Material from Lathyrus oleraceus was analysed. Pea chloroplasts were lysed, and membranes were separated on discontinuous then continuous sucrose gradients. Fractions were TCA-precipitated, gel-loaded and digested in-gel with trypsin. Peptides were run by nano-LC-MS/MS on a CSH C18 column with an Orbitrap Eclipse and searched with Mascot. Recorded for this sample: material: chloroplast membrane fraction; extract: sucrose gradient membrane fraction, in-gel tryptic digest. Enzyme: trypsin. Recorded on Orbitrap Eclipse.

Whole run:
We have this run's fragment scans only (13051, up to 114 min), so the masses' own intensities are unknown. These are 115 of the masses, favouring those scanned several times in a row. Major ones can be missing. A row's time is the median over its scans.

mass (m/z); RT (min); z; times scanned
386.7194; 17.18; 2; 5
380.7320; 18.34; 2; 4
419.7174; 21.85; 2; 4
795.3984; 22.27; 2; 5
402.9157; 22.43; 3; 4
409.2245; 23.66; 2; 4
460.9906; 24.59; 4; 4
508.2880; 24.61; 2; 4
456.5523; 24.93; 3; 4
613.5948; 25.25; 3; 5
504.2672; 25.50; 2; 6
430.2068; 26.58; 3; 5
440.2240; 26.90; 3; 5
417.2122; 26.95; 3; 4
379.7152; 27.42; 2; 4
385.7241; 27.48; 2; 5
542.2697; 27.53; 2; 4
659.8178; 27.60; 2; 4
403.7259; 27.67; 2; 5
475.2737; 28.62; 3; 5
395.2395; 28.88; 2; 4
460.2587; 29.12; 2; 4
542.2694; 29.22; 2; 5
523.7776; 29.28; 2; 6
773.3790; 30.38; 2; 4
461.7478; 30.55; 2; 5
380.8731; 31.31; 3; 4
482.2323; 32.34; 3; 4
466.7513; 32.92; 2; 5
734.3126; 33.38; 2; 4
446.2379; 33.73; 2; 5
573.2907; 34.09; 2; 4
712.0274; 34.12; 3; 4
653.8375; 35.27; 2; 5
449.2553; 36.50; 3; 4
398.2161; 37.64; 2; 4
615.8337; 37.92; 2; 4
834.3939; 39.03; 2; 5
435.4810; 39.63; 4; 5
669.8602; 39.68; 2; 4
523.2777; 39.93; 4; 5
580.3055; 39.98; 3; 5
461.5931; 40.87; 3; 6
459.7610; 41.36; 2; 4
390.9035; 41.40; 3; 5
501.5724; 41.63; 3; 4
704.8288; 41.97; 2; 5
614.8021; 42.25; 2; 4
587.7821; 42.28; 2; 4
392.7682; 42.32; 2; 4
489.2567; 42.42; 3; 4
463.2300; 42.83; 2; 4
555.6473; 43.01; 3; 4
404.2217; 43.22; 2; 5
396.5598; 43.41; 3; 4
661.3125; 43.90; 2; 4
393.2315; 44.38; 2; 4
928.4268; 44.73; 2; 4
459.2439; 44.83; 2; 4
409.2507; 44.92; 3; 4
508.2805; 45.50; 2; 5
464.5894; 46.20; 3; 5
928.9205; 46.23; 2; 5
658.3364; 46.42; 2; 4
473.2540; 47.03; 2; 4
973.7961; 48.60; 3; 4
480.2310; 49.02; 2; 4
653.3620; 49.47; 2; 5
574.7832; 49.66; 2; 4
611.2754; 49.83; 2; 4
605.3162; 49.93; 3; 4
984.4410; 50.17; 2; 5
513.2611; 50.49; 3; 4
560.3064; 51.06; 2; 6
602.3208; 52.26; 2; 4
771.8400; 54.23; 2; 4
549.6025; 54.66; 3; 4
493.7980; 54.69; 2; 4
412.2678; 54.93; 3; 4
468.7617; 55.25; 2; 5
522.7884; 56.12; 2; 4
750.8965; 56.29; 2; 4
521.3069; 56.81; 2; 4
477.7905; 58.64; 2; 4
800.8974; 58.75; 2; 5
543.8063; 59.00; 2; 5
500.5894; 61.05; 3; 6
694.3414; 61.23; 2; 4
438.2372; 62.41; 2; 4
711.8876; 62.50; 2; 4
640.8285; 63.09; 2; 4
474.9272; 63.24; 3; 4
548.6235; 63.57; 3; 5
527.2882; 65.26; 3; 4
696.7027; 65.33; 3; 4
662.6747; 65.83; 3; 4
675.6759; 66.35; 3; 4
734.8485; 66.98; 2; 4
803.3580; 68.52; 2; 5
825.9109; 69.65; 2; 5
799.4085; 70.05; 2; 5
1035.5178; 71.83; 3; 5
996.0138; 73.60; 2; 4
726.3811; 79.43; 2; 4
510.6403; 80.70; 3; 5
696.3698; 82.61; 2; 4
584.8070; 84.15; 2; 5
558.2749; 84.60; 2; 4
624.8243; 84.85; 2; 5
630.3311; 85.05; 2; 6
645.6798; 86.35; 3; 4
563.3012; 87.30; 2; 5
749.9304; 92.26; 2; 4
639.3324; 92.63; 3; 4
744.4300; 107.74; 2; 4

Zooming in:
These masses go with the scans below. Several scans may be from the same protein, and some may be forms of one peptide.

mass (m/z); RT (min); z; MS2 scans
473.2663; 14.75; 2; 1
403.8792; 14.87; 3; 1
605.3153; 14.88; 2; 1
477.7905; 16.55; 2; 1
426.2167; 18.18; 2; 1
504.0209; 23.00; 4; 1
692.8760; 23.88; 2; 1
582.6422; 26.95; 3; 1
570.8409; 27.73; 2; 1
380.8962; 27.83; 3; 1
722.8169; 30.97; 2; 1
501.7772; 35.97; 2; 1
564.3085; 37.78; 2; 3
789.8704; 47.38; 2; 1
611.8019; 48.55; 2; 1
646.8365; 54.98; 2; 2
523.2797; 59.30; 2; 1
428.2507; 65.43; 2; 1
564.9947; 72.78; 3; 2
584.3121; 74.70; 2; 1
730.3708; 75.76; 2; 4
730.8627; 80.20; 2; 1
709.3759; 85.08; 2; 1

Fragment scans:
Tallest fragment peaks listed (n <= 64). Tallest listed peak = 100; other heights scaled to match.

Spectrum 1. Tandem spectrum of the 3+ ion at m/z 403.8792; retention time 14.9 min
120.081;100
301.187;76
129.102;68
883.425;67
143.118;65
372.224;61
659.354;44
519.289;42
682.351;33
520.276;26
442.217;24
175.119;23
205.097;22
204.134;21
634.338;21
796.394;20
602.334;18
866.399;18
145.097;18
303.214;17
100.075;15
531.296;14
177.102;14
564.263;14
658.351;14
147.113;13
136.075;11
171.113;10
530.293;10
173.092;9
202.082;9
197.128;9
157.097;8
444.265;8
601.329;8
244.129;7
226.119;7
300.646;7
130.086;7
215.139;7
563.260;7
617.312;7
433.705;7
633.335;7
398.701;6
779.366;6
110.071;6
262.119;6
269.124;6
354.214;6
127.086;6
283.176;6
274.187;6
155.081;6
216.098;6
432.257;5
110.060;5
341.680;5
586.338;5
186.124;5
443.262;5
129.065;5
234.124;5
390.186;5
Ranking: {"AVGVSNYSEKR": "almost certain"}
From: NADP-dependent oxidoreductase domain-containing protein (KIW84_055380, A0A9D4X078)
Fragment assignments: imm Y at 136.075, a2+ at 143.118, b2+ at 171.113, y1+ at 175.119, int. GVS-H2O at 226.119, int. GVS at 244.129, y2+ at 303.214, y5++ at 341.680, y6-NH3++ at 390.186, y6++ at 398.701, y3+ at 432.257, y7-NH3++ at 433.705, y7++ at 442.217, y4+ at 519.289, y5+ at 682.351, y6-NH3+ at 779.366, y6+ at 796.394, y7-NH3+ at 866.399, y7+ at 883.425
Another precursor seems to contribute: FGASAPAGK (2+), giving y1+ at 147.113, y2+ at 204.134, b2+ at 205.097, y4+ at 372.224, y5+ at 443.262, y6+ at 530.293, y7+ at 601.329, y8+ at 658.351

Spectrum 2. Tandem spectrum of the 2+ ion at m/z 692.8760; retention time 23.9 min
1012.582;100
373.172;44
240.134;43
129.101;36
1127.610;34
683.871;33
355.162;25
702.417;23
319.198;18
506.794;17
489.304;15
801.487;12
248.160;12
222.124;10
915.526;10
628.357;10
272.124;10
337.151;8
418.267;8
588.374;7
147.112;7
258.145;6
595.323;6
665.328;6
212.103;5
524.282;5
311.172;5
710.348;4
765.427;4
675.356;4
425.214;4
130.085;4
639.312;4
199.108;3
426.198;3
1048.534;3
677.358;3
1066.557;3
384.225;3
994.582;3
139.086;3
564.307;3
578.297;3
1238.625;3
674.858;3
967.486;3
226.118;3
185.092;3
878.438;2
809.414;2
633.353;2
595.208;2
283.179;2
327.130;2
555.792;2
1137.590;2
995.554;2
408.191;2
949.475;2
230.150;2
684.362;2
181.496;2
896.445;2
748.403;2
Ranking: {"EKDPNVNVAVATK": "almost certain"}
From: NADP-dependent oxidoreductase domain-containing protein (KIW84_055380, A0A9D4X078)
Fragment assignments: y1-H2O+ at 129.101, y1-NH3+ at 130.085, y1+ at 147.112, int. PN at 212.103, a2+ at 230.150, b2-H2O+ at 240.134, y2+ at 248.160, b2+ at 258.145, int. PNV at 311.172, y3+ at 319.198, int. DPN at 327.130, b3-H2O+ at 355.162, b3+ at 373.172, int. VNVA at 384.225, y4+ at 418.267, int. PNVN at 425.214, int. DPNV at 426.198, y5+ at 489.304, y10++ at 506.794, int. PNVNV at 524.282, y11-NH3++ at 555.792, y11++ at 564.307, y6+ at 588.374, int. PNVNVA at 595.323, y12++ at 628.357, b6-H2O+ at 665.328, precursor-H2O++ at 683.871, precursor-NH3++ at 684.362, y7+ at 702.417, y8+ at 801.487, b8-H2O+ at 878.438, b8+ at 896.445, y9+ at 915.526, b9-H2O+ at 949.475, b9+ at 967.486, y10-NH3+ at 995.554, y10+ at 1012.582, b10-H2O+ at 1048.534, b10+ at 1066.557, y11+ at 1127.610, b11+ at 1137.590

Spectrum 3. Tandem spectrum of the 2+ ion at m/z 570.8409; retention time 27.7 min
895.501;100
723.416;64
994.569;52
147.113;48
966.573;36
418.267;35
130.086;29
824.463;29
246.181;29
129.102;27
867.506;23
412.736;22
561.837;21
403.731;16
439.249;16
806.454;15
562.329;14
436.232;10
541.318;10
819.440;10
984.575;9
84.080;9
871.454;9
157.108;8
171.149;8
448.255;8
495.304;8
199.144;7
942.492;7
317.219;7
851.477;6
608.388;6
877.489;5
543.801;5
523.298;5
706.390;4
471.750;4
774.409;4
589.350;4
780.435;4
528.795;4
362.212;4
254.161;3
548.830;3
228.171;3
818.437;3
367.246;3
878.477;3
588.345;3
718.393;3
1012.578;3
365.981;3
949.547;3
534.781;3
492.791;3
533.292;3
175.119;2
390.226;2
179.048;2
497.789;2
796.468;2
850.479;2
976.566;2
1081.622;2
Ranking: {"RPIQLDTAVK": "almost certain"}
From: Transmembrane protein (KIW84_053393, A0A9D4WT45)
Fragment assignments: imm K-NH3 at 84.080, y1-H2O+ at 129.102, y1-NH3+ at 130.086, y1+ at 147.113, y2-H2O+ at 228.171, y2+ at 246.181, b2+ at 254.161, y3+ at 317.219, b6++ at 362.212, b3+ at 367.246, b7-H2O++ at 403.731, b7++ at 412.736, y4+ at 418.267, b8-H2O++ at 439.249, b8++ at 448.255, y9++ at 492.791, b4+ at 495.304, b9++ at 497.789, y5+ at 533.292, precursor-H2O++ at 561.837, precursor-NH3++ at 562.329, b5+ at 608.388, b6-NH3+ at 706.390, b6+ at 723.416, a7+ at 796.468, b7-H2O+ at 806.454, b7+ at 824.463, a8+ at 867.506, b8-H2O+ at 877.489, b8-NH3+ at 878.477, b8+ at 895.501, a9+ at 966.573, b9-H2O+ at 976.566, y9+ at 984.575, b9+ at 994.569

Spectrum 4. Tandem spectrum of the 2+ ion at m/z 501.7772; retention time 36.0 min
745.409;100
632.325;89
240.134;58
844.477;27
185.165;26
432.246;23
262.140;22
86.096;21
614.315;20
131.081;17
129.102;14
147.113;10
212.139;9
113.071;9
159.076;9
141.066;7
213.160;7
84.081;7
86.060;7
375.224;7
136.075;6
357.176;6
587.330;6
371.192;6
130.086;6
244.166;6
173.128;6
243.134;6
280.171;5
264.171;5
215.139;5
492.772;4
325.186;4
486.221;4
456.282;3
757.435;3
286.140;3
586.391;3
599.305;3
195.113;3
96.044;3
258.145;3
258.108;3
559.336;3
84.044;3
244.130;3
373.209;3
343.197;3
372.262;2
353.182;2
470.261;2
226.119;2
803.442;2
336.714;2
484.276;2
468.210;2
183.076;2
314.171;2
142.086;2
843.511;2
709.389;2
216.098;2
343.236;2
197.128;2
Ranking: {"GTVIEAGLDK": "almost certain"}
From: Translation initiation factor IF-2, chloroplastic (KIW84_010146, A0A9D4YJ53)
Fragment assignments: imm E-H2O at 84.044, imm K-NH3 at 84.081, imm L/I at 86.096, y1-H2O+ at 129.102, y1-NH3+ at 130.086, a2+ at 131.081, b2-H2O+ at 141.066, y1+ at 147.113, b2+ at 159.076, int. VI-CO at 185.165, int. VI at 213.160, int. IE-CO at 215.139, b3-H2O+ at 240.134, int. IE at 243.134, y2-H2O+ at 244.130, int. EAG at 258.108, b3+ at 258.145, y2+ at 262.140, int. GLD at 286.140, int. IEA at 314.171, int. AGLD at 357.176, int. IEAG at 371.192, y7++ at 373.209, y3+ at 375.224, y4+ at 432.246, precursor-H2O++ at 492.772, y6-H2O+ at 614.315, y6+ at 632.325, y7+ at 745.409, y8+ at 844.477
Another precursor seems to contribute: YGRPLLGC[+57.0215]TIKPK (3+), giving y2+ at 244.166, y3+ at 372.262, y5+ at 586.391, b5+ at 587.330, b7+ at 757.435, y7+ at 803.442

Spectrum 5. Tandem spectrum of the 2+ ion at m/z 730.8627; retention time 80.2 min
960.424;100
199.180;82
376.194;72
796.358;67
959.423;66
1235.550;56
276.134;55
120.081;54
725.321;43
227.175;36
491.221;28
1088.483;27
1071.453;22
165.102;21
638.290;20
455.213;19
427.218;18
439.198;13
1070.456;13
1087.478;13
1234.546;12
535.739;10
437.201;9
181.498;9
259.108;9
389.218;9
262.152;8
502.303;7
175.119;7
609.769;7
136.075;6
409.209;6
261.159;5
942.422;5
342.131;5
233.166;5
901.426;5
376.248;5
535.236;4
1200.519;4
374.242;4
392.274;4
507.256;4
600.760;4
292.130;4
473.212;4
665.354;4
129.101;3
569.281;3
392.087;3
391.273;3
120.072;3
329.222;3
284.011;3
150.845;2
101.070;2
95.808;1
Ranking: {"LIFQYASFN[+0.9840]NSR": "almost certain"}
From: Photosystem II protein D1 (psbA, P06585)
Fragment assignments: imm Q at 101.070, imm F at 120.081, imm Y at 136.075, y1+ at 175.119, a2+ at 199.180, b2+ at 227.175, int. IF-CO at 233.166, int. IF at 261.159, y2+ at 262.152, int. FQ at 276.134, int. QY at 292.130, b3+ at 374.242, y3+ at 376.194, int. IFQ at 389.218, int. FQY at 439.198, y4-H2O+ at 473.212, y4+ at 491.221, b4+ at 502.303, y9-H2O++ at 535.236, y5+ at 638.290, y6+ at 725.321, y7+ at 796.358, y8+ at 959.423, y9-NH3+ at 1070.456, y9+ at 1087.478, y10+ at 1234.546

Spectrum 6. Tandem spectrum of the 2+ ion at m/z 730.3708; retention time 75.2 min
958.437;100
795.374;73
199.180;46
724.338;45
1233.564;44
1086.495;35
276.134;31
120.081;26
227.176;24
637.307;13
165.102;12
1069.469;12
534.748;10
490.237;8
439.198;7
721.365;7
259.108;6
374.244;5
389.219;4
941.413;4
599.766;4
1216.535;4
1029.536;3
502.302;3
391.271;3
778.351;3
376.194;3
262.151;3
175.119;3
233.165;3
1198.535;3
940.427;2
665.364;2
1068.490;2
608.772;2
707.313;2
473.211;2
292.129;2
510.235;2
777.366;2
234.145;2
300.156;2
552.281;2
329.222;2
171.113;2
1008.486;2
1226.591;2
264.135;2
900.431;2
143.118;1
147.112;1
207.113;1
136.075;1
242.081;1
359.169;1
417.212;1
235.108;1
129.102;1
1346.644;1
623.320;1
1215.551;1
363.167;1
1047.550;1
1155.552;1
Against scan 5, the neutral mass is about 0.98 Da lighter. Shared peaks include that scan's b2+, b3+, b4+, y1+, y2+ and y3+. Moved by the same mass: that scan's y4+ to 490.237, y5+ to 637.307, y6+ to 724.338, y7+ to 795.374, y8+ to 958.437.
Ranking: {"LIFQYASFNNSR": "almost certain"}
From: Photosystem II protein D1 (psbA, P06585)
Fragment assignments: imm F at 120.081, imm Y at 136.075, y1+ at 175.119, a2+ at 199.180, int. YA-CO at 207.113, b2+ at 227.176, int. YA at 235.108, y2+ at 262.151, int. QY-CO at 264.135, int. FQ at 276.134, int. QY at 292.129, y3-NH3+ at 359.169, int. QYA at 363.167, b3+ at 374.244, y3+ at 376.194, int. IFQ at 389.219, int. FQY at 439.198, y4-NH3+ at 473.211, y4+ at 490.237, b4+ at 502.302, int. FQYA at 510.235, y9-H2O++ at 534.748, int. IFQY at 552.281, y10-NH3++ at 608.772, y5+ at 637.307, b5+ at 665.364, y6-NH3+ at 707.313, precursor-H2O++ at 721.365, y6+ at 724.338, y7-H2O+ at 777.366, y7-NH3+ at 778.351, y7+ at 795.374, y8-H2O+ at 940.427, y8-NH3+ at 941.413, y8+ at 958.437, y9-H2O+ at 1068.490, y9-NH3+ at 1069.469, y9+ at 1086.495, y10-H2O+ at 1215.551, y10-NH3+ at 1216.535, y10+ at 1233.564, y11+ at 1346.644

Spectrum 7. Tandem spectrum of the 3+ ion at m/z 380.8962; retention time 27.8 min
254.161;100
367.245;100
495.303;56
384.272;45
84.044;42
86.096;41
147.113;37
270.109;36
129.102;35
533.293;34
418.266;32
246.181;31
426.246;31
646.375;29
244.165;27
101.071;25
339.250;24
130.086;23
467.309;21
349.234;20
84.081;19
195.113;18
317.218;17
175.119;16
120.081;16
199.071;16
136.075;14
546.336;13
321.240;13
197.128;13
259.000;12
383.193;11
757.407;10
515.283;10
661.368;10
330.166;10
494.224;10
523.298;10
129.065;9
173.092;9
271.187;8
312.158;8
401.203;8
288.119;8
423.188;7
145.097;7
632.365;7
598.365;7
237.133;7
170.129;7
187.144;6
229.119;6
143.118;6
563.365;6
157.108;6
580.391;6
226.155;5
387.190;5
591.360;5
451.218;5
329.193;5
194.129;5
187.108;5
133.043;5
Same neutral mass as scan 3, at another charge and at about the same time. Shared peaks include that scan's b2+, b3+, b4+, y1+, y2+, y3+, y4+ and y5+.
Ranking: {"RPIQLDTAVK": "almost certain"}
From: Transmembrane protein (KIW84_053393, A0A9D4WT45)
Fragment assignments: imm Q-NH3 at 84.044, imm K-NH3 at 84.081, imm L/I at 86.096, imm Q at 101.071, y1-H2O+ at 129.102, y1-NH3+ at 130.086, int. TA-CO at 145.097, y1+ at 147.113, int. TA at 173.092, b3-H2O++ at 175.119, int. LD at 229.119, b2-NH3+ at 237.133, y2+ at 246.181, b2+ at 254.161, int. DTA-H2O at 270.109, int. DTA at 288.119, int. LDT-H2O at 312.158, y3+ at 317.218, int. LDT at 330.166, a3+ at 339.250, b3-H2O+ at 349.234, b3+ at 367.245, int. DTAV at 387.190, int. LDTA at 401.203, y4+ at 418.266, a4+ at 467.309, b4+ at 495.303, y5-H2O+ at 515.283, y5+ at 533.293, b5-NH3+ at 591.360, y6+ at 646.375, y7-NH3+ at 757.407

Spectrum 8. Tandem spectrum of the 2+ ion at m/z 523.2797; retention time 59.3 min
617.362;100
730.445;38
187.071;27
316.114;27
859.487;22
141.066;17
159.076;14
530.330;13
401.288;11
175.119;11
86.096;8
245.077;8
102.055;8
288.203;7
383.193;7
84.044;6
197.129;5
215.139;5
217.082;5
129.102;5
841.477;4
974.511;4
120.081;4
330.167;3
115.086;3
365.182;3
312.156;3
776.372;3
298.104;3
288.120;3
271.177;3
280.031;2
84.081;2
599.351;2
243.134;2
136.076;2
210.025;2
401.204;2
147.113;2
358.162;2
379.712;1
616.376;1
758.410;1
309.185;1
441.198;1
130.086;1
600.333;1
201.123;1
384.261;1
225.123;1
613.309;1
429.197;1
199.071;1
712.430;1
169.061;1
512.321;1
Ranking: {"ASEDLEIIR": "almost certain"}
From: Smr domain-containing protein (KIW84_072934, A0A9D4ZWM7)
Fragment assignments: imm E-H2O at 84.044, imm L/I at 86.096, imm E at 102.055, b2-H2O+ at 141.066, b2+ at 159.076, y1+ at 175.119, y2-NH3+ at 271.177, b3+ at 288.120, y2+ at 288.203, int. EDL at 358.162, y3-NH3+ at 384.261, y3+ at 401.288, y4-H2O+ at 512.321, y4+ at 530.330, y8+ at 974.511

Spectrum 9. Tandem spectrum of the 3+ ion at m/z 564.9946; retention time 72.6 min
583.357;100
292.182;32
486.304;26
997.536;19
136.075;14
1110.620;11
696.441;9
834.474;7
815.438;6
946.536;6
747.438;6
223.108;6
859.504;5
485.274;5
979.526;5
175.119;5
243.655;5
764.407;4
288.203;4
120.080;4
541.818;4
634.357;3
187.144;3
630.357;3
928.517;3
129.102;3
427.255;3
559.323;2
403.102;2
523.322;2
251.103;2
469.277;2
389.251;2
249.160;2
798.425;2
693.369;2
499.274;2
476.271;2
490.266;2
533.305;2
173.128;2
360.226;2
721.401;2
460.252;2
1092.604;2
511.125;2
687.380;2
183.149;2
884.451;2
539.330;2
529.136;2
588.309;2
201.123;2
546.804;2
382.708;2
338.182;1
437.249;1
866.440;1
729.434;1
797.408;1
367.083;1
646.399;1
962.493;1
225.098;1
Ranking: {"KKFETLSYLPPLTR": "almost certain"}
From: Ribulose bisphosphate carboxylase small subunit, chloroplastic 3 (RBCS.3A, P07689) (or a close relative)
Fragment assignments: imm F at 120.080, b2++ at 129.102, imm Y at 136.075, int. LS-CO at 173.128, y1+ at 175.119, int. LS at 201.123, int. SY-CO at 223.108, y4++ at 243.655, int. SY at 251.103, y5++ at 292.182, y3+ at 389.251, y4-NH3+ at 469.277, y4+ at 486.304, b8-H2O++ at 490.266, b8++ at 499.274, b4+ at 533.305, b9-H2O++ at 546.804, precursor-NH3+++ at 559.323, y5+ at 583.357, b5+ at 634.357, y6+ at 696.441, b6-H2O+ at 729.434, b6+ at 747.438, b7+ at 834.474, y7+ at 859.504, y8-H2O+ at 928.517, y8+ at 946.536, b8-H2O+ at 979.526, b8+ at 997.536, b9-H2O+ at 1092.604, b9+ at 1110.620

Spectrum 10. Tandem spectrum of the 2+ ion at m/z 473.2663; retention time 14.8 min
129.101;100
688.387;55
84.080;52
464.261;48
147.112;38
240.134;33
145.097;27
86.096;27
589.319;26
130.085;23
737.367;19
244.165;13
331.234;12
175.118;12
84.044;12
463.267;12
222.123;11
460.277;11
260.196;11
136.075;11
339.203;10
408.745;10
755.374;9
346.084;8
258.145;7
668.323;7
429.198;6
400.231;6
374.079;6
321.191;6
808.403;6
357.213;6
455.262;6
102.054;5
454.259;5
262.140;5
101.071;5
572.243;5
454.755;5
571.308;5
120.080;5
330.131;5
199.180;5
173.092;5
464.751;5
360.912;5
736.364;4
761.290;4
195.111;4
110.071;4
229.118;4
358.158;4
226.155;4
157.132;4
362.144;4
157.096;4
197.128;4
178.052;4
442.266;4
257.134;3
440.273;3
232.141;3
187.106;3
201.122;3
Ranking: {"EKVEEALK": "highly likely"}
From: Uncharacterized protein (KIW84_074098, A0A9D4VSV0)
Fragment assignments: imm E-H2O at 84.044, imm K-NH3 at 84.080, imm L/I at 86.096, a1+ at 102.054, y1-H2O+ at 129.101, y1-NH3+ at 130.085, y1+ at 147.112, int. VE-CO at 201.122, int. VE at 229.118, b2-H2O+ at 240.134, b2+ at 258.145, y2+ at 260.196, int. EEA at 330.131, y3+ at 331.234, b3-H2O+ at 339.203, b3+ at 357.213, int. VEE at 358.158, y7-NH3++ at 400.231, y7++ at 408.745, int. VEEA at 429.198, y4-H2O+ at 442.266, y4+ at 460.277, precursor-H2O++ at 464.261, precursor-NH3++ at 464.751, y5-H2O+ at 571.308, y5+ at 589.319, b6-H2O+ at 668.323, y6+ at 688.387

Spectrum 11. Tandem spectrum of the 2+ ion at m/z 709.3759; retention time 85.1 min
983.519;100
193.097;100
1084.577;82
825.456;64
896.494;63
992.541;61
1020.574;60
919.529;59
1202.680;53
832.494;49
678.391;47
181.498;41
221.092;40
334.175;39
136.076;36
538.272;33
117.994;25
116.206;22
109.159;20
Ranking: {"GYLTSAFLTM[+15.9949]GLK": "almost certain"}
From: Uncharacterized protein (KIW84_050580, A0A9D4WIW2)
Fragment assignments: imm Y at 136.076, a2+ at 193.097, b2+ at 221.092, b3+ at 334.175, y6+ at 678.391, y7+ at 825.456, y8-CH4SO+ at 832.494, y8+ at 896.494, y9-CH4SO+ at 919.529, y9+ at 983.519, y10-CH4SO+ at 1020.574, y10+ at 1084.577

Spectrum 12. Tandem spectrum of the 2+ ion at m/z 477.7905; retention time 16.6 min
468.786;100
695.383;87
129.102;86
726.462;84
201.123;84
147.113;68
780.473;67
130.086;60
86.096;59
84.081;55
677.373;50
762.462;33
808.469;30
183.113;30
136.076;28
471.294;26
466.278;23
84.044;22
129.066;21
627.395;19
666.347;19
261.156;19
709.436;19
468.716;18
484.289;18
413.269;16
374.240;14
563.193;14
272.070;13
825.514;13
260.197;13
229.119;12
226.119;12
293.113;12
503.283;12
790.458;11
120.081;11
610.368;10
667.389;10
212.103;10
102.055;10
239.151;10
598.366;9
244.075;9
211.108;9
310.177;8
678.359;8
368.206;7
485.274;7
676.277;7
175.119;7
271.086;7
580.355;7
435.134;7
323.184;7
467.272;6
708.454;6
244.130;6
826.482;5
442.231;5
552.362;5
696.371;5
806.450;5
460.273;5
Ranking: {"EVVRPNIK": "almost certain"}
From: Translation initiation factor IF-2, chloroplastic (KIW84_010146, A0A9D4YJ53)
Fragment assignments: imm E-H2O at 84.044, imm K-NH3 at 84.081, imm L/I at 86.096, a1+ at 102.055, y1-H2O+ at 129.102, y1-NH3+ at 130.086, y1+ at 147.113, a2+ at 201.123, b2-H2O+ at 211.108, int. PN at 212.103, b2+ at 229.119, y2+ at 260.197, b3-H2O+ at 310.177, int. RPN at 368.206, y3+ at 374.240, y7++ at 413.269, b4-H2O+ at 466.278, int. VRPN at 467.272, precursor-H2O++ at 468.786, y4+ at 471.294, b4+ at 484.289, y5-NH3+ at 610.368, y5+ at 627.395, a6+ at 667.389, b6-H2O+ at 677.373, b6-NH3+ at 678.359, b6+ at 695.383, y6-NH3+ at 709.436, y6+ at 726.462, a7+ at 780.473, b7-H2O+ at 790.458, b7+ at 808.469

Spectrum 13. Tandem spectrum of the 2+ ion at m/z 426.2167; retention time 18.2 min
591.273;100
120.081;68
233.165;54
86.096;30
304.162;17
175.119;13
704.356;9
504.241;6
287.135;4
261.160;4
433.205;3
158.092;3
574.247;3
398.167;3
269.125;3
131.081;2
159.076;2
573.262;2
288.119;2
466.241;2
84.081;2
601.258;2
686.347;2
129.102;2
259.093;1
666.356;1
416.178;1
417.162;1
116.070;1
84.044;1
Ranking: {"FISAEER": "almost certain"}
From: Inactive ATP-dependent zinc metalloprotease FTSHI 4 (KIW84_051984, A0A9D4WMH4)
Fragment assignments: imm E-H2O at 84.044, imm L/I at 86.096, imm F at 120.081, int. SA-CO at 131.081, y1-NH3+ at 158.092, int. SA at 159.076, y1+ at 175.119, a2+ at 233.165, int. EE at 259.093, b2+ at 261.160, y2-NH3+ at 287.135, int. SAE at 288.119, y2+ at 304.162, y3-NH3+ at 416.178, int. SAEE at 417.162, y3+ at 433.205, y4+ at 504.241, y5-H2O+ at 573.262, y5-NH3+ at 574.247, y5+ at 591.273, y6-H2O+ at 686.347, y6+ at 704.356

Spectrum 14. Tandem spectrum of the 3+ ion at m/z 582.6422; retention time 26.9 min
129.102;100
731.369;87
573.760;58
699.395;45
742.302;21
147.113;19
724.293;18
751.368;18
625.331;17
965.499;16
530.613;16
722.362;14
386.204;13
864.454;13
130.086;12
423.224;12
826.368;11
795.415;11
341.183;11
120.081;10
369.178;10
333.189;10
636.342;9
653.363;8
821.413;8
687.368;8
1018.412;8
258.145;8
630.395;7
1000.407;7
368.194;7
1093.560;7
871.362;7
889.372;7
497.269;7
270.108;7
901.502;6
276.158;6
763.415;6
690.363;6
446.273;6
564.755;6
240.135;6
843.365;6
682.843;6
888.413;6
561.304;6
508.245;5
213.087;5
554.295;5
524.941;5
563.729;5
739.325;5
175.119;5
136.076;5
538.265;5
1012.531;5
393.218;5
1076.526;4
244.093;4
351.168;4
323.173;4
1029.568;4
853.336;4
Ranking: {"GVKPDGVQTLDKDM[+15.9949]VK": "almost certain"}
From: Translation initiation factor IF-2, chloroplastic (KIW84_010146, A0A9D4YJ53)
Fragment assignments: a2+ at 129.102, y1-NH3+ at 130.086, y1+ at 147.113, int. PD at 213.087, b5-H2O++ at 240.135, int. PDG at 270.108, int. KPD at 341.183, int. PDGV at 369.178, int. GVQT at 386.204, y3+ at 393.218, b5+ at 497.269, y4+ at 508.245, y14+++ at 530.613, b6+ at 554.295, y11++ at 625.331, y5+ at 636.342, b7+ at 653.363, y12++ at 682.843, y6-CH4SO+ at 687.368, y13-H2O++ at 722.362, y13++ at 731.369, y6+ at 751.368, b8-H2O+ at 763.415, y14++ at 795.415, y7+ at 864.454, y8-CH4SO+ at 901.502, y8+ at 965.499, y9-NH3+ at 1076.526, y9+ at 1093.560

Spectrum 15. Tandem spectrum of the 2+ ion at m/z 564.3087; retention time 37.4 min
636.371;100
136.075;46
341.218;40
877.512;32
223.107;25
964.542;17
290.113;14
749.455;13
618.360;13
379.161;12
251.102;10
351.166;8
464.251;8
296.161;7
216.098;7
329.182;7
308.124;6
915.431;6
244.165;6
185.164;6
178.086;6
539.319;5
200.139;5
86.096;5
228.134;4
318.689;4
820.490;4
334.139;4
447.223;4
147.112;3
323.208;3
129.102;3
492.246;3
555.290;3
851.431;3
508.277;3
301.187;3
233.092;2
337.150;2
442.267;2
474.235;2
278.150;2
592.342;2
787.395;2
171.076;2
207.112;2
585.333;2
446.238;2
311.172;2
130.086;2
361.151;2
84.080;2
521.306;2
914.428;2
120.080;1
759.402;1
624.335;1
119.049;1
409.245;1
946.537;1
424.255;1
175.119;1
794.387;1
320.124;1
Ranking: {"YSGALPPTPPK": "almost certain"}
From: Rieske domain-containing protein (KIW84_071846, A0A9D4VJC8)
Fragment assignments: imm K-NH3 at 84.080, imm L/I at 86.096, y1-H2O+ at 129.102, y1-NH3+ at 130.086, imm Y at 136.075, y1+ at 147.112, int. SGA at 216.098, a2+ at 223.107, b2-H2O+ at 233.092, y2+ at 244.165, b2+ at 251.102, int. PPT-H2O at 278.150, b3-H2O+ at 290.113, int. PPT at 296.161, b3+ at 308.124, y6++ at 318.689, y3-H2O+ at 323.208, int. SGAL at 329.182, y3+ at 341.218, a4+ at 351.166, b4-H2O+ at 361.151, b4+ at 379.161, int. LPPT at 409.245, y4-H2O+ at 424.255, y4+ at 442.267, a5+ at 464.251, b5-H2O+ at 474.235, b5+ at 492.246, y5-H2O+ at 521.306, y5+ at 539.319, y6-H2O+ at 618.360, y6+ at 636.371, y7+ at 749.455, a8+ at 759.402, b8+ at 787.395, y8+ at 820.490, y9+ at 877.512, y10-H2O+ at 946.537, y10+ at 964.542

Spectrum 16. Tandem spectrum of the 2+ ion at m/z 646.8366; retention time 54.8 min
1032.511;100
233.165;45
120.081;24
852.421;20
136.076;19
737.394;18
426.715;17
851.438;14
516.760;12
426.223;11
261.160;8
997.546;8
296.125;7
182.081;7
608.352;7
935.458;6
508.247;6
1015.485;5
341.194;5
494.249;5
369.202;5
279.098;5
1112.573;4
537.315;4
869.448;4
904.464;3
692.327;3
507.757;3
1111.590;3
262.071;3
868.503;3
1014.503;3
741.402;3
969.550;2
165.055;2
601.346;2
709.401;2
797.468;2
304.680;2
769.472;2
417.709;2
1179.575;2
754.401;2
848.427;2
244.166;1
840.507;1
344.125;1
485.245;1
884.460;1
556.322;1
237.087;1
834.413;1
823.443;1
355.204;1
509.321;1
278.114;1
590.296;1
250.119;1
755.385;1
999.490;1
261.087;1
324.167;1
Ranking: {"LFPSRPVAENY": "almost certain"}
From: Uncharacterized protein (KIW84_050580, A0A9D4WIW2)
Fragment assignments: imm F at 120.081, imm Y at 136.076, y1+ at 182.081, a2+ at 233.165, b2+ at 261.160, y2-H2O+ at 278.114, y2-NH3+ at 279.098, y2+ at 296.125, b6-NH3++ at 341.194, y9-H2O++ at 507.757, y9-NH3++ at 508.247, y9++ at 516.760, int. PSRPV at 537.315, y10++ at 590.296, b5+ at 601.346, int. PSRPVA at 608.352, y6+ at 692.327, a7+ at 769.472, b7+ at 797.468, a8+ at 840.507, y7+ at 848.427, b8+ at 868.503, y8+ at 935.458, a9+ at 969.550, b9+ at 997.546, y9-H2O+ at 1014.503, y9-NH3+ at 1015.485, y9+ at 1032.511, b10+ at 1111.590, y10+ at 1179.575

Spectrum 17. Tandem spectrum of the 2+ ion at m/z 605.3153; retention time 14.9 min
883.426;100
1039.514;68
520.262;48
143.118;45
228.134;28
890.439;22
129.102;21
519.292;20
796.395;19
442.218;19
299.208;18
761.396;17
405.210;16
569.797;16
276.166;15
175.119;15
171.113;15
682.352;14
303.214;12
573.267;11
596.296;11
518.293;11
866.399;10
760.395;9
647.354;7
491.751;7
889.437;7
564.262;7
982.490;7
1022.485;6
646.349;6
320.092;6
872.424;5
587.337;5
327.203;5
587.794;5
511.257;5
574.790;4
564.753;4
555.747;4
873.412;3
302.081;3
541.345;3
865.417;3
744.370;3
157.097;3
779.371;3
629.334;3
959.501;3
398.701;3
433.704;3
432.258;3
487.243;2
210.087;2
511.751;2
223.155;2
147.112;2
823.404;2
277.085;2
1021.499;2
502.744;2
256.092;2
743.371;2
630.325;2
Same neutral mass as scan 1, at another charge and at about the same time. The peaks in common include that scan's y2+, y3+, y4+, y5+, y6+, y6++, y7+ and y7++.
Ranking: {"AVGVSNYSEKR": "almost certain"}
From: NADP-dependent oxidoreductase domain-containing protein (KIW84_055380, A0A9D4X078)
Fragment assignments: int. VG-CO at 129.102, a2+ at 143.118, int. VG at 157.097, b2+ at 171.113, y1+ at 175.119, b3+ at 228.134, a4+ at 299.208, y2+ at 303.214, b4+ at 327.203, y6++ at 398.701, y3+ at 432.258, y7-NH3++ at 433.704, y7++ at 442.218, y8++ at 491.751, y9-NH3++ at 511.751, y4+ at 519.292, y9++ at 520.262, y10++ at 569.797, y5+ at 682.352, y6-NH3+ at 779.371, y6+ at 796.395, y7-H2O+ at 865.417, y7-NH3+ at 866.399, y7+ at 883.426, y8+ at 982.490, y9-H2O+ at 1021.499, y9-NH3+ at 1022.485, y9+ at 1039.514

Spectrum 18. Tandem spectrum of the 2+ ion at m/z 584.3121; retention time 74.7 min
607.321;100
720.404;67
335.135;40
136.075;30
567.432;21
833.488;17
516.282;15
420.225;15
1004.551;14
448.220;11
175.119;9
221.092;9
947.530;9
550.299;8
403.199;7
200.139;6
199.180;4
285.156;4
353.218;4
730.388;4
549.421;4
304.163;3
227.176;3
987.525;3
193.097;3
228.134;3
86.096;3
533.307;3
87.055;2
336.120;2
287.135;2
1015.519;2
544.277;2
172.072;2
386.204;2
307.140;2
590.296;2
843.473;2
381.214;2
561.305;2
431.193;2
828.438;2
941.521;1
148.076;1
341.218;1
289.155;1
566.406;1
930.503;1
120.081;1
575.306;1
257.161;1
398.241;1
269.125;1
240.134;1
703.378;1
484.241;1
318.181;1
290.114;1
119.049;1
Ranking: {"YGNLIGFVER": "almost certain"}
From: Transmembrane protein (KIW84_034580, A0A9D5B4J9)
Fragment assignments: imm L/I at 86.096, imm N at 87.055, imm F at 120.081, imm Y at 136.075, int. GN at 172.072, y1+ at 175.119, a2+ at 193.097, int. LI-CO at 199.180, int. NL-CO at 200.139, b2+ at 221.092, int. LI at 227.176, int. NL at 228.134, int. GNL at 285.156, y2-NH3+ at 287.135, y2+ at 304.163, a3+ at 307.140, int. IGF at 318.181, b3+ at 335.135, int. NLI at 341.218, y3-NH3+ at 386.204, int. GNLI at 398.241, a4+ at 420.225, b4-NH3+ at 431.193, b4+ at 448.220, a5+ at 533.307, b5-NH3+ at 544.277, y4+ at 550.299, b5+ at 561.305, precursor-H2O++ at 575.306, y5-NH3+ at 590.296, y5+ at 607.321, y6-NH3+ at 703.378, y6+ at 720.404, y7+ at 833.488, y8-NH3+ at 930.503, y8+ at 947.530, y9-NH3+ at 987.525, y9+ at 1004.551

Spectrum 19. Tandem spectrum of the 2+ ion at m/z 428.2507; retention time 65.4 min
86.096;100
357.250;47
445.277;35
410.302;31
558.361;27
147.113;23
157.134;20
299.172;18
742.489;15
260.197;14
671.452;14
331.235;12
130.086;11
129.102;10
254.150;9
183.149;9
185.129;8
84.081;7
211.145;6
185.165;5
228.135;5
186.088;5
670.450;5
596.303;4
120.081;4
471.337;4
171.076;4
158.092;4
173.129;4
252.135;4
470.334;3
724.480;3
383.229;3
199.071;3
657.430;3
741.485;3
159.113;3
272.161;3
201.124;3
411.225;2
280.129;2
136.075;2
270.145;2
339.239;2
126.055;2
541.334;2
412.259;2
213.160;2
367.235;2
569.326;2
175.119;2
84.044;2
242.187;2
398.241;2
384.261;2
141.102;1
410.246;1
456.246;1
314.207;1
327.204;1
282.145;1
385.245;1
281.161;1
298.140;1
Ranking: {"[-17.0265]-QSVINALK": "almost certain"}
From: NADP-dependent oxidoreductase domain-containing protein (KIW84_055380, A0A9D4X078)
Fragment assignments: a1+ at 84.044, imm K-NH3 at 84.081, imm L/I at 86.096, y1-H2O+ at 129.102, y1-NH3+ at 130.086, y1+ at 147.113, int. NA-CO at 158.092, a2+ at 171.076, int. VI-CO at 185.165, int. NA at 186.088, b2+ at 199.071, int. VI at 213.160, int. IN at 228.135, y2-H2O+ at 242.187, y2+ at 260.197, a3+ at 270.145, b3-H2O+ at 280.129, b3+ at 298.140, int. INA at 299.172, y3-NH3+ at 314.207, int. VIN at 327.204, y3+ at 331.235, a4+ at 383.229, int. VINA at 398.241, b4+ at 411.225, int. INAL at 412.259, y4+ at 445.277, y5-NH3+ at 541.334, y5+ at 558.361, b6+ at 596.303, y6+ at 657.430
Another precursor seems to contribute: IASLIPIK (2+), giving b2+ at 185.129, b3+ at 272.161, y3+ at 357.250, b4+ at 385.245, y4+ at 470.334, y6+ at 670.450, y7+ at 741.485

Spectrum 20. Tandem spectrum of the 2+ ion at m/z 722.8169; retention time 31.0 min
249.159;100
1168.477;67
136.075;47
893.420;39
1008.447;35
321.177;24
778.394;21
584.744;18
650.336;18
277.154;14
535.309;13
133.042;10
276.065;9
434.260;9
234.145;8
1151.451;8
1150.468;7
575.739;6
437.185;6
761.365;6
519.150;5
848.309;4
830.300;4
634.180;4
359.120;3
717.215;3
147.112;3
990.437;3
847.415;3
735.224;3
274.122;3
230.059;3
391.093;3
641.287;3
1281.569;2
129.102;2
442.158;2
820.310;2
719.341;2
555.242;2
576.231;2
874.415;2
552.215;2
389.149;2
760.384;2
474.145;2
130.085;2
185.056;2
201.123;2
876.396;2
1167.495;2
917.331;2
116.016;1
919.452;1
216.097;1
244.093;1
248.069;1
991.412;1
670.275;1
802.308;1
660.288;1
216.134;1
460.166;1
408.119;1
Ranking: none found

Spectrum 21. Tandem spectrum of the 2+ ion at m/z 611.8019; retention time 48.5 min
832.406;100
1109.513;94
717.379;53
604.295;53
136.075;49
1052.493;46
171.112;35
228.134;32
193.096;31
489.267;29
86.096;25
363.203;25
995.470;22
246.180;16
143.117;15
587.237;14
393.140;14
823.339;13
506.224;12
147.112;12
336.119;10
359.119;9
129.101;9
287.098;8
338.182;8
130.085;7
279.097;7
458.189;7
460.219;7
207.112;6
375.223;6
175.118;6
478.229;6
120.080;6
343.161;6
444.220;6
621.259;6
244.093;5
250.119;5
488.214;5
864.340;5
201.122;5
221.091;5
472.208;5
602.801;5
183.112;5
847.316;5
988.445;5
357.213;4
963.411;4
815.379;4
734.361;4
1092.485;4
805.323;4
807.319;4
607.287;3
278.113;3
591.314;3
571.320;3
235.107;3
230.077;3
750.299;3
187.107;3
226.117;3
Ranking: {"LGGYDIDNEVK": "almost certain"}
From: VDE lipocalin domain-containing protein (KIW84_071368, A0A9D4VIM2)
Fragment assignments: imm L/I at 86.096, y1-H2O+ at 129.101, y1-NH3+ at 130.085, imm Y at 136.075, a2+ at 143.117, y1+ at 147.112, b2+ at 171.112, int. GY-CO at 193.096, int. GY at 221.091, b3+ at 228.134, int. DN at 230.077, int. NE at 244.093, y2+ at 246.180, int. GGY at 278.113, int. YD at 279.097, int. GYD at 336.119, int. IDN at 343.161, y3-H2O+ at 357.213, int. DNE at 359.119, y3+ at 375.223, int. GGYD at 393.140, int. DIDN at 458.189, int. IDNE at 472.208, a5+ at 478.229, b5-H2O+ at 488.214, y4+ at 489.267, b5+ at 506.224, precursor-H2O++ at 602.801, y5+ at 604.295, y6+ at 717.379, y7-NH3+ at 815.379, y7+ at 832.406, y8+ at 995.470, y9+ at 1052.493, y10-NH3+ at 1092.485, y10+ at 1109.513

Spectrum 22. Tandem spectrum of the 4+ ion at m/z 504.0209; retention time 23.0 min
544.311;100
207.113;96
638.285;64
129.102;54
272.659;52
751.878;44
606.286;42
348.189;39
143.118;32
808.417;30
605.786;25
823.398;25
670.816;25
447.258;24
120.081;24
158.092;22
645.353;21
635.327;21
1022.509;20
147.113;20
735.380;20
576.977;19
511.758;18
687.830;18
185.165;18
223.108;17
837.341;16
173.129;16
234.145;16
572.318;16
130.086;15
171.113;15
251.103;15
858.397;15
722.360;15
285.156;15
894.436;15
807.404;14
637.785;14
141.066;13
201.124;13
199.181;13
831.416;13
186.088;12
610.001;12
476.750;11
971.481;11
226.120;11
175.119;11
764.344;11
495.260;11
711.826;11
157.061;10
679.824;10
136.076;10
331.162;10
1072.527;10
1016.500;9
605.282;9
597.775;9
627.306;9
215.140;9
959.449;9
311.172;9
Ranking: {"NAVILKDDKGQGETPVNSK": "almost certain"}
From: Translation initiation factor IF-2, chloroplastic (KIW84_010146, A0A9D4YJ53)
Fragment assignments: y1-H2O+ at 129.102, y1-NH3+ at 130.086, y1+ at 147.113, a2+ at 158.092, b2+ at 186.088, y2+ at 234.145, y5++ at 272.659, b3+ at 285.156, int. PVN at 311.172, y3-NH3+ at 331.162, y3+ at 348.189, y4+ at 447.258, y5+ at 544.311, y16+++ at 576.977, y17+++ at 610.001, y6+ at 645.353, y13++ at 687.830, b14++ at 735.380, y14++ at 751.878, y15++ at 808.417, y8+ at 831.416, y10+ at 1016.500

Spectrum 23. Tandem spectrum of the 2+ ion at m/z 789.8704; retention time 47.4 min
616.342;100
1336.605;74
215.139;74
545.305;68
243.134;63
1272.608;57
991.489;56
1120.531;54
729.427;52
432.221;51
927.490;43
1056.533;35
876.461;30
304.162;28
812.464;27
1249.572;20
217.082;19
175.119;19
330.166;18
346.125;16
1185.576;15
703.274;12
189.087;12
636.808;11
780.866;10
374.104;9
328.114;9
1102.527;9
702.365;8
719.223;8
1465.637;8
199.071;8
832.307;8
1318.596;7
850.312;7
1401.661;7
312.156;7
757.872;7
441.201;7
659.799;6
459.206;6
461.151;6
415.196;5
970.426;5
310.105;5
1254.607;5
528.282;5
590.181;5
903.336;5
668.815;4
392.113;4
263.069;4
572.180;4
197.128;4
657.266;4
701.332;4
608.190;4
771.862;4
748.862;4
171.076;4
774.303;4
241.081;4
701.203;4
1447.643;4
Ranking: {"IESEEDM[+15.9949]LALQER": "almost certain"}
From: peptidyl-tRNA hydrolase (KIW84_074054, A0A9D4VR98)
Fragment assignments: y1+ at 175.119, int. ES-CO at 189.087, int. ES-H2O at 199.071, a2+ at 215.139, int. ES at 217.082, b2+ at 243.134, int. DM[+15.9949] at 263.069, y2+ at 304.162, b3-H2O+ at 312.156, int. ESE-H2O at 328.114, b3+ at 330.166, int. ESE at 346.125, int. EDM[+15.9949]-H2O at 374.104, int. EDM[+15.9949] at 392.113, y3-NH3+ at 415.196, y3+ at 432.221, b4-H2O+ at 441.201, b4+ at 459.206, int. SEED at 461.151, y4-NH3+ at 528.282, y4+ at 545.305, y5+ at 616.342, y11-H2O++ at 659.799, b6+ at 703.274, y6+ at 729.427, precursor-CH4SO++ at 757.872, precursor-H2O++ at 780.866, y7-CH4SO+ at 812.464, b7-H2O+ at 832.307, b7+ at 850.312, y7+ at 876.461, y8-CH4SO+ at 927.490, y8+ at 991.489, y9-CH4SO+ at 1056.533, y9-H2O+ at 1102.527, y9+ at 1120.531, y10-CH4SO+ at 1185.576, y10+ at 1249.572, y11-CH4SO+ at 1272.608, y11-H2O+ at 1318.596, y11+ at 1336.605, y12-H2O+ at 1447.643, y12+ at 1465.637

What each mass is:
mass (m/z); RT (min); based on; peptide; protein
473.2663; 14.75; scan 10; EKVEEALK; Uncharacterized protein (A0A9D4VSV0)
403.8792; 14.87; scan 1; AVGVSNYSEKR; NADP-dependent oxidoreductase domain-containing protein (A0A9D4X078)
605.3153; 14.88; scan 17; AVGVSNYSEKR; NADP-dependent oxidoreductase domain-containing protein (A0A9D4X078)
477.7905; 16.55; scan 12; EVVRPNIK; Translation initiation factor IF-2, chloroplastic (A0A9D4YJ53)
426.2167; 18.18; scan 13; FISAEER; Inactive ATP-dependent zinc metalloprotease FTSHI 4 (A0A9D4WMH4)
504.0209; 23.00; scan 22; NAVILKDDKGQGETPVNSK; Translation initiation factor IF-2, chloroplastic (A0A9D4YJ53)
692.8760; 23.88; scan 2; EKDPNVNVAVATK; NADP-dependent oxidoreductase domain-containing protein (A0A9D4X078)
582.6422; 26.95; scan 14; GVKPDGVQTLDKDM[+15.9949]VK; Translation initiation factor IF-2, chloroplastic (A0A9D4YJ53)
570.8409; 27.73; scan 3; RPIQLDTAVK; Transmembrane protein (A0A9D4WT45)
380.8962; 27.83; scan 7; RPIQLDTAVK; Transmembrane protein (A0A9D4WT45)
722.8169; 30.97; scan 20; no label; -
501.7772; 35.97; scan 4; GTVIEAGLDK; Translation initiation factor IF-2, chloroplastic (A0A9D4YJ53)
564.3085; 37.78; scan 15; YSGALPPTPPK; Rieske domain-containing protein (A0A9D4VJC8)
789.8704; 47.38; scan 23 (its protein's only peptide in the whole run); IESEEDM[+15.9949]LALQER; peptidyl-tRNA hydrolase (A0A9D4VR98) (rests on one peptide)
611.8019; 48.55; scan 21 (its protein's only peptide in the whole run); LGGYDIDNEVK; VDE lipocalin domain-containing protein (A0A9D4VIM2) (rests on one peptide)
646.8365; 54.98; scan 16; LFPSRPVAENY; Uncharacterized protein (A0A9D4WIW2)
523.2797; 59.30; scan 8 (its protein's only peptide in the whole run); ASEDLEIIR; Smr domain-containing protein (A0A9D4ZWM7) (rests on one peptide)
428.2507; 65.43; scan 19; [-17.0265]-QSVINALK; NADP-dependent oxidoreductase domain-containing protein (A0A9D4X078)
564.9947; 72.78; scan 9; KKFETLSYLPPLTR; RBCS.3A (or a close relative)
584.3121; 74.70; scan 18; YGNLIGFVER; Transmembrane protein (A0A9D5B4J9)
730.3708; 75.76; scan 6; LIFQYASFNNSR; psbA
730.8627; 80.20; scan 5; LIFQYASFN[+0.9840]NSR; psbA
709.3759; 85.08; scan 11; GYLTSAFLTM[+15.9949]GLK; Uncharacterized protein (A0A9D4WIW2)

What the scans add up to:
- Scans 1, 2, 17 and 19: 3 peptides of NADP-dependent oxidoreductase domain-containing protein (KIW84_055380, A0A9D4X078). These scans cover residues 148-160, 171-178 and 220-230 of its 393 residues.
- Scans 4, 12, 14 and 22: 4 peptides of Translation initiation factor IF-2, chloroplastic (KIW84_010146, A0A9D4YJ53). These scans cover residues 228-235, 287-305, 442-457 and 677-686 of its 1022 residues.
- Scans 11 and 16: 2 peptides of Uncharacterized protein (KIW84_050580, A0A9D4WIW2). These scans cover residues 216-228 and 346-356 of its 356 residues.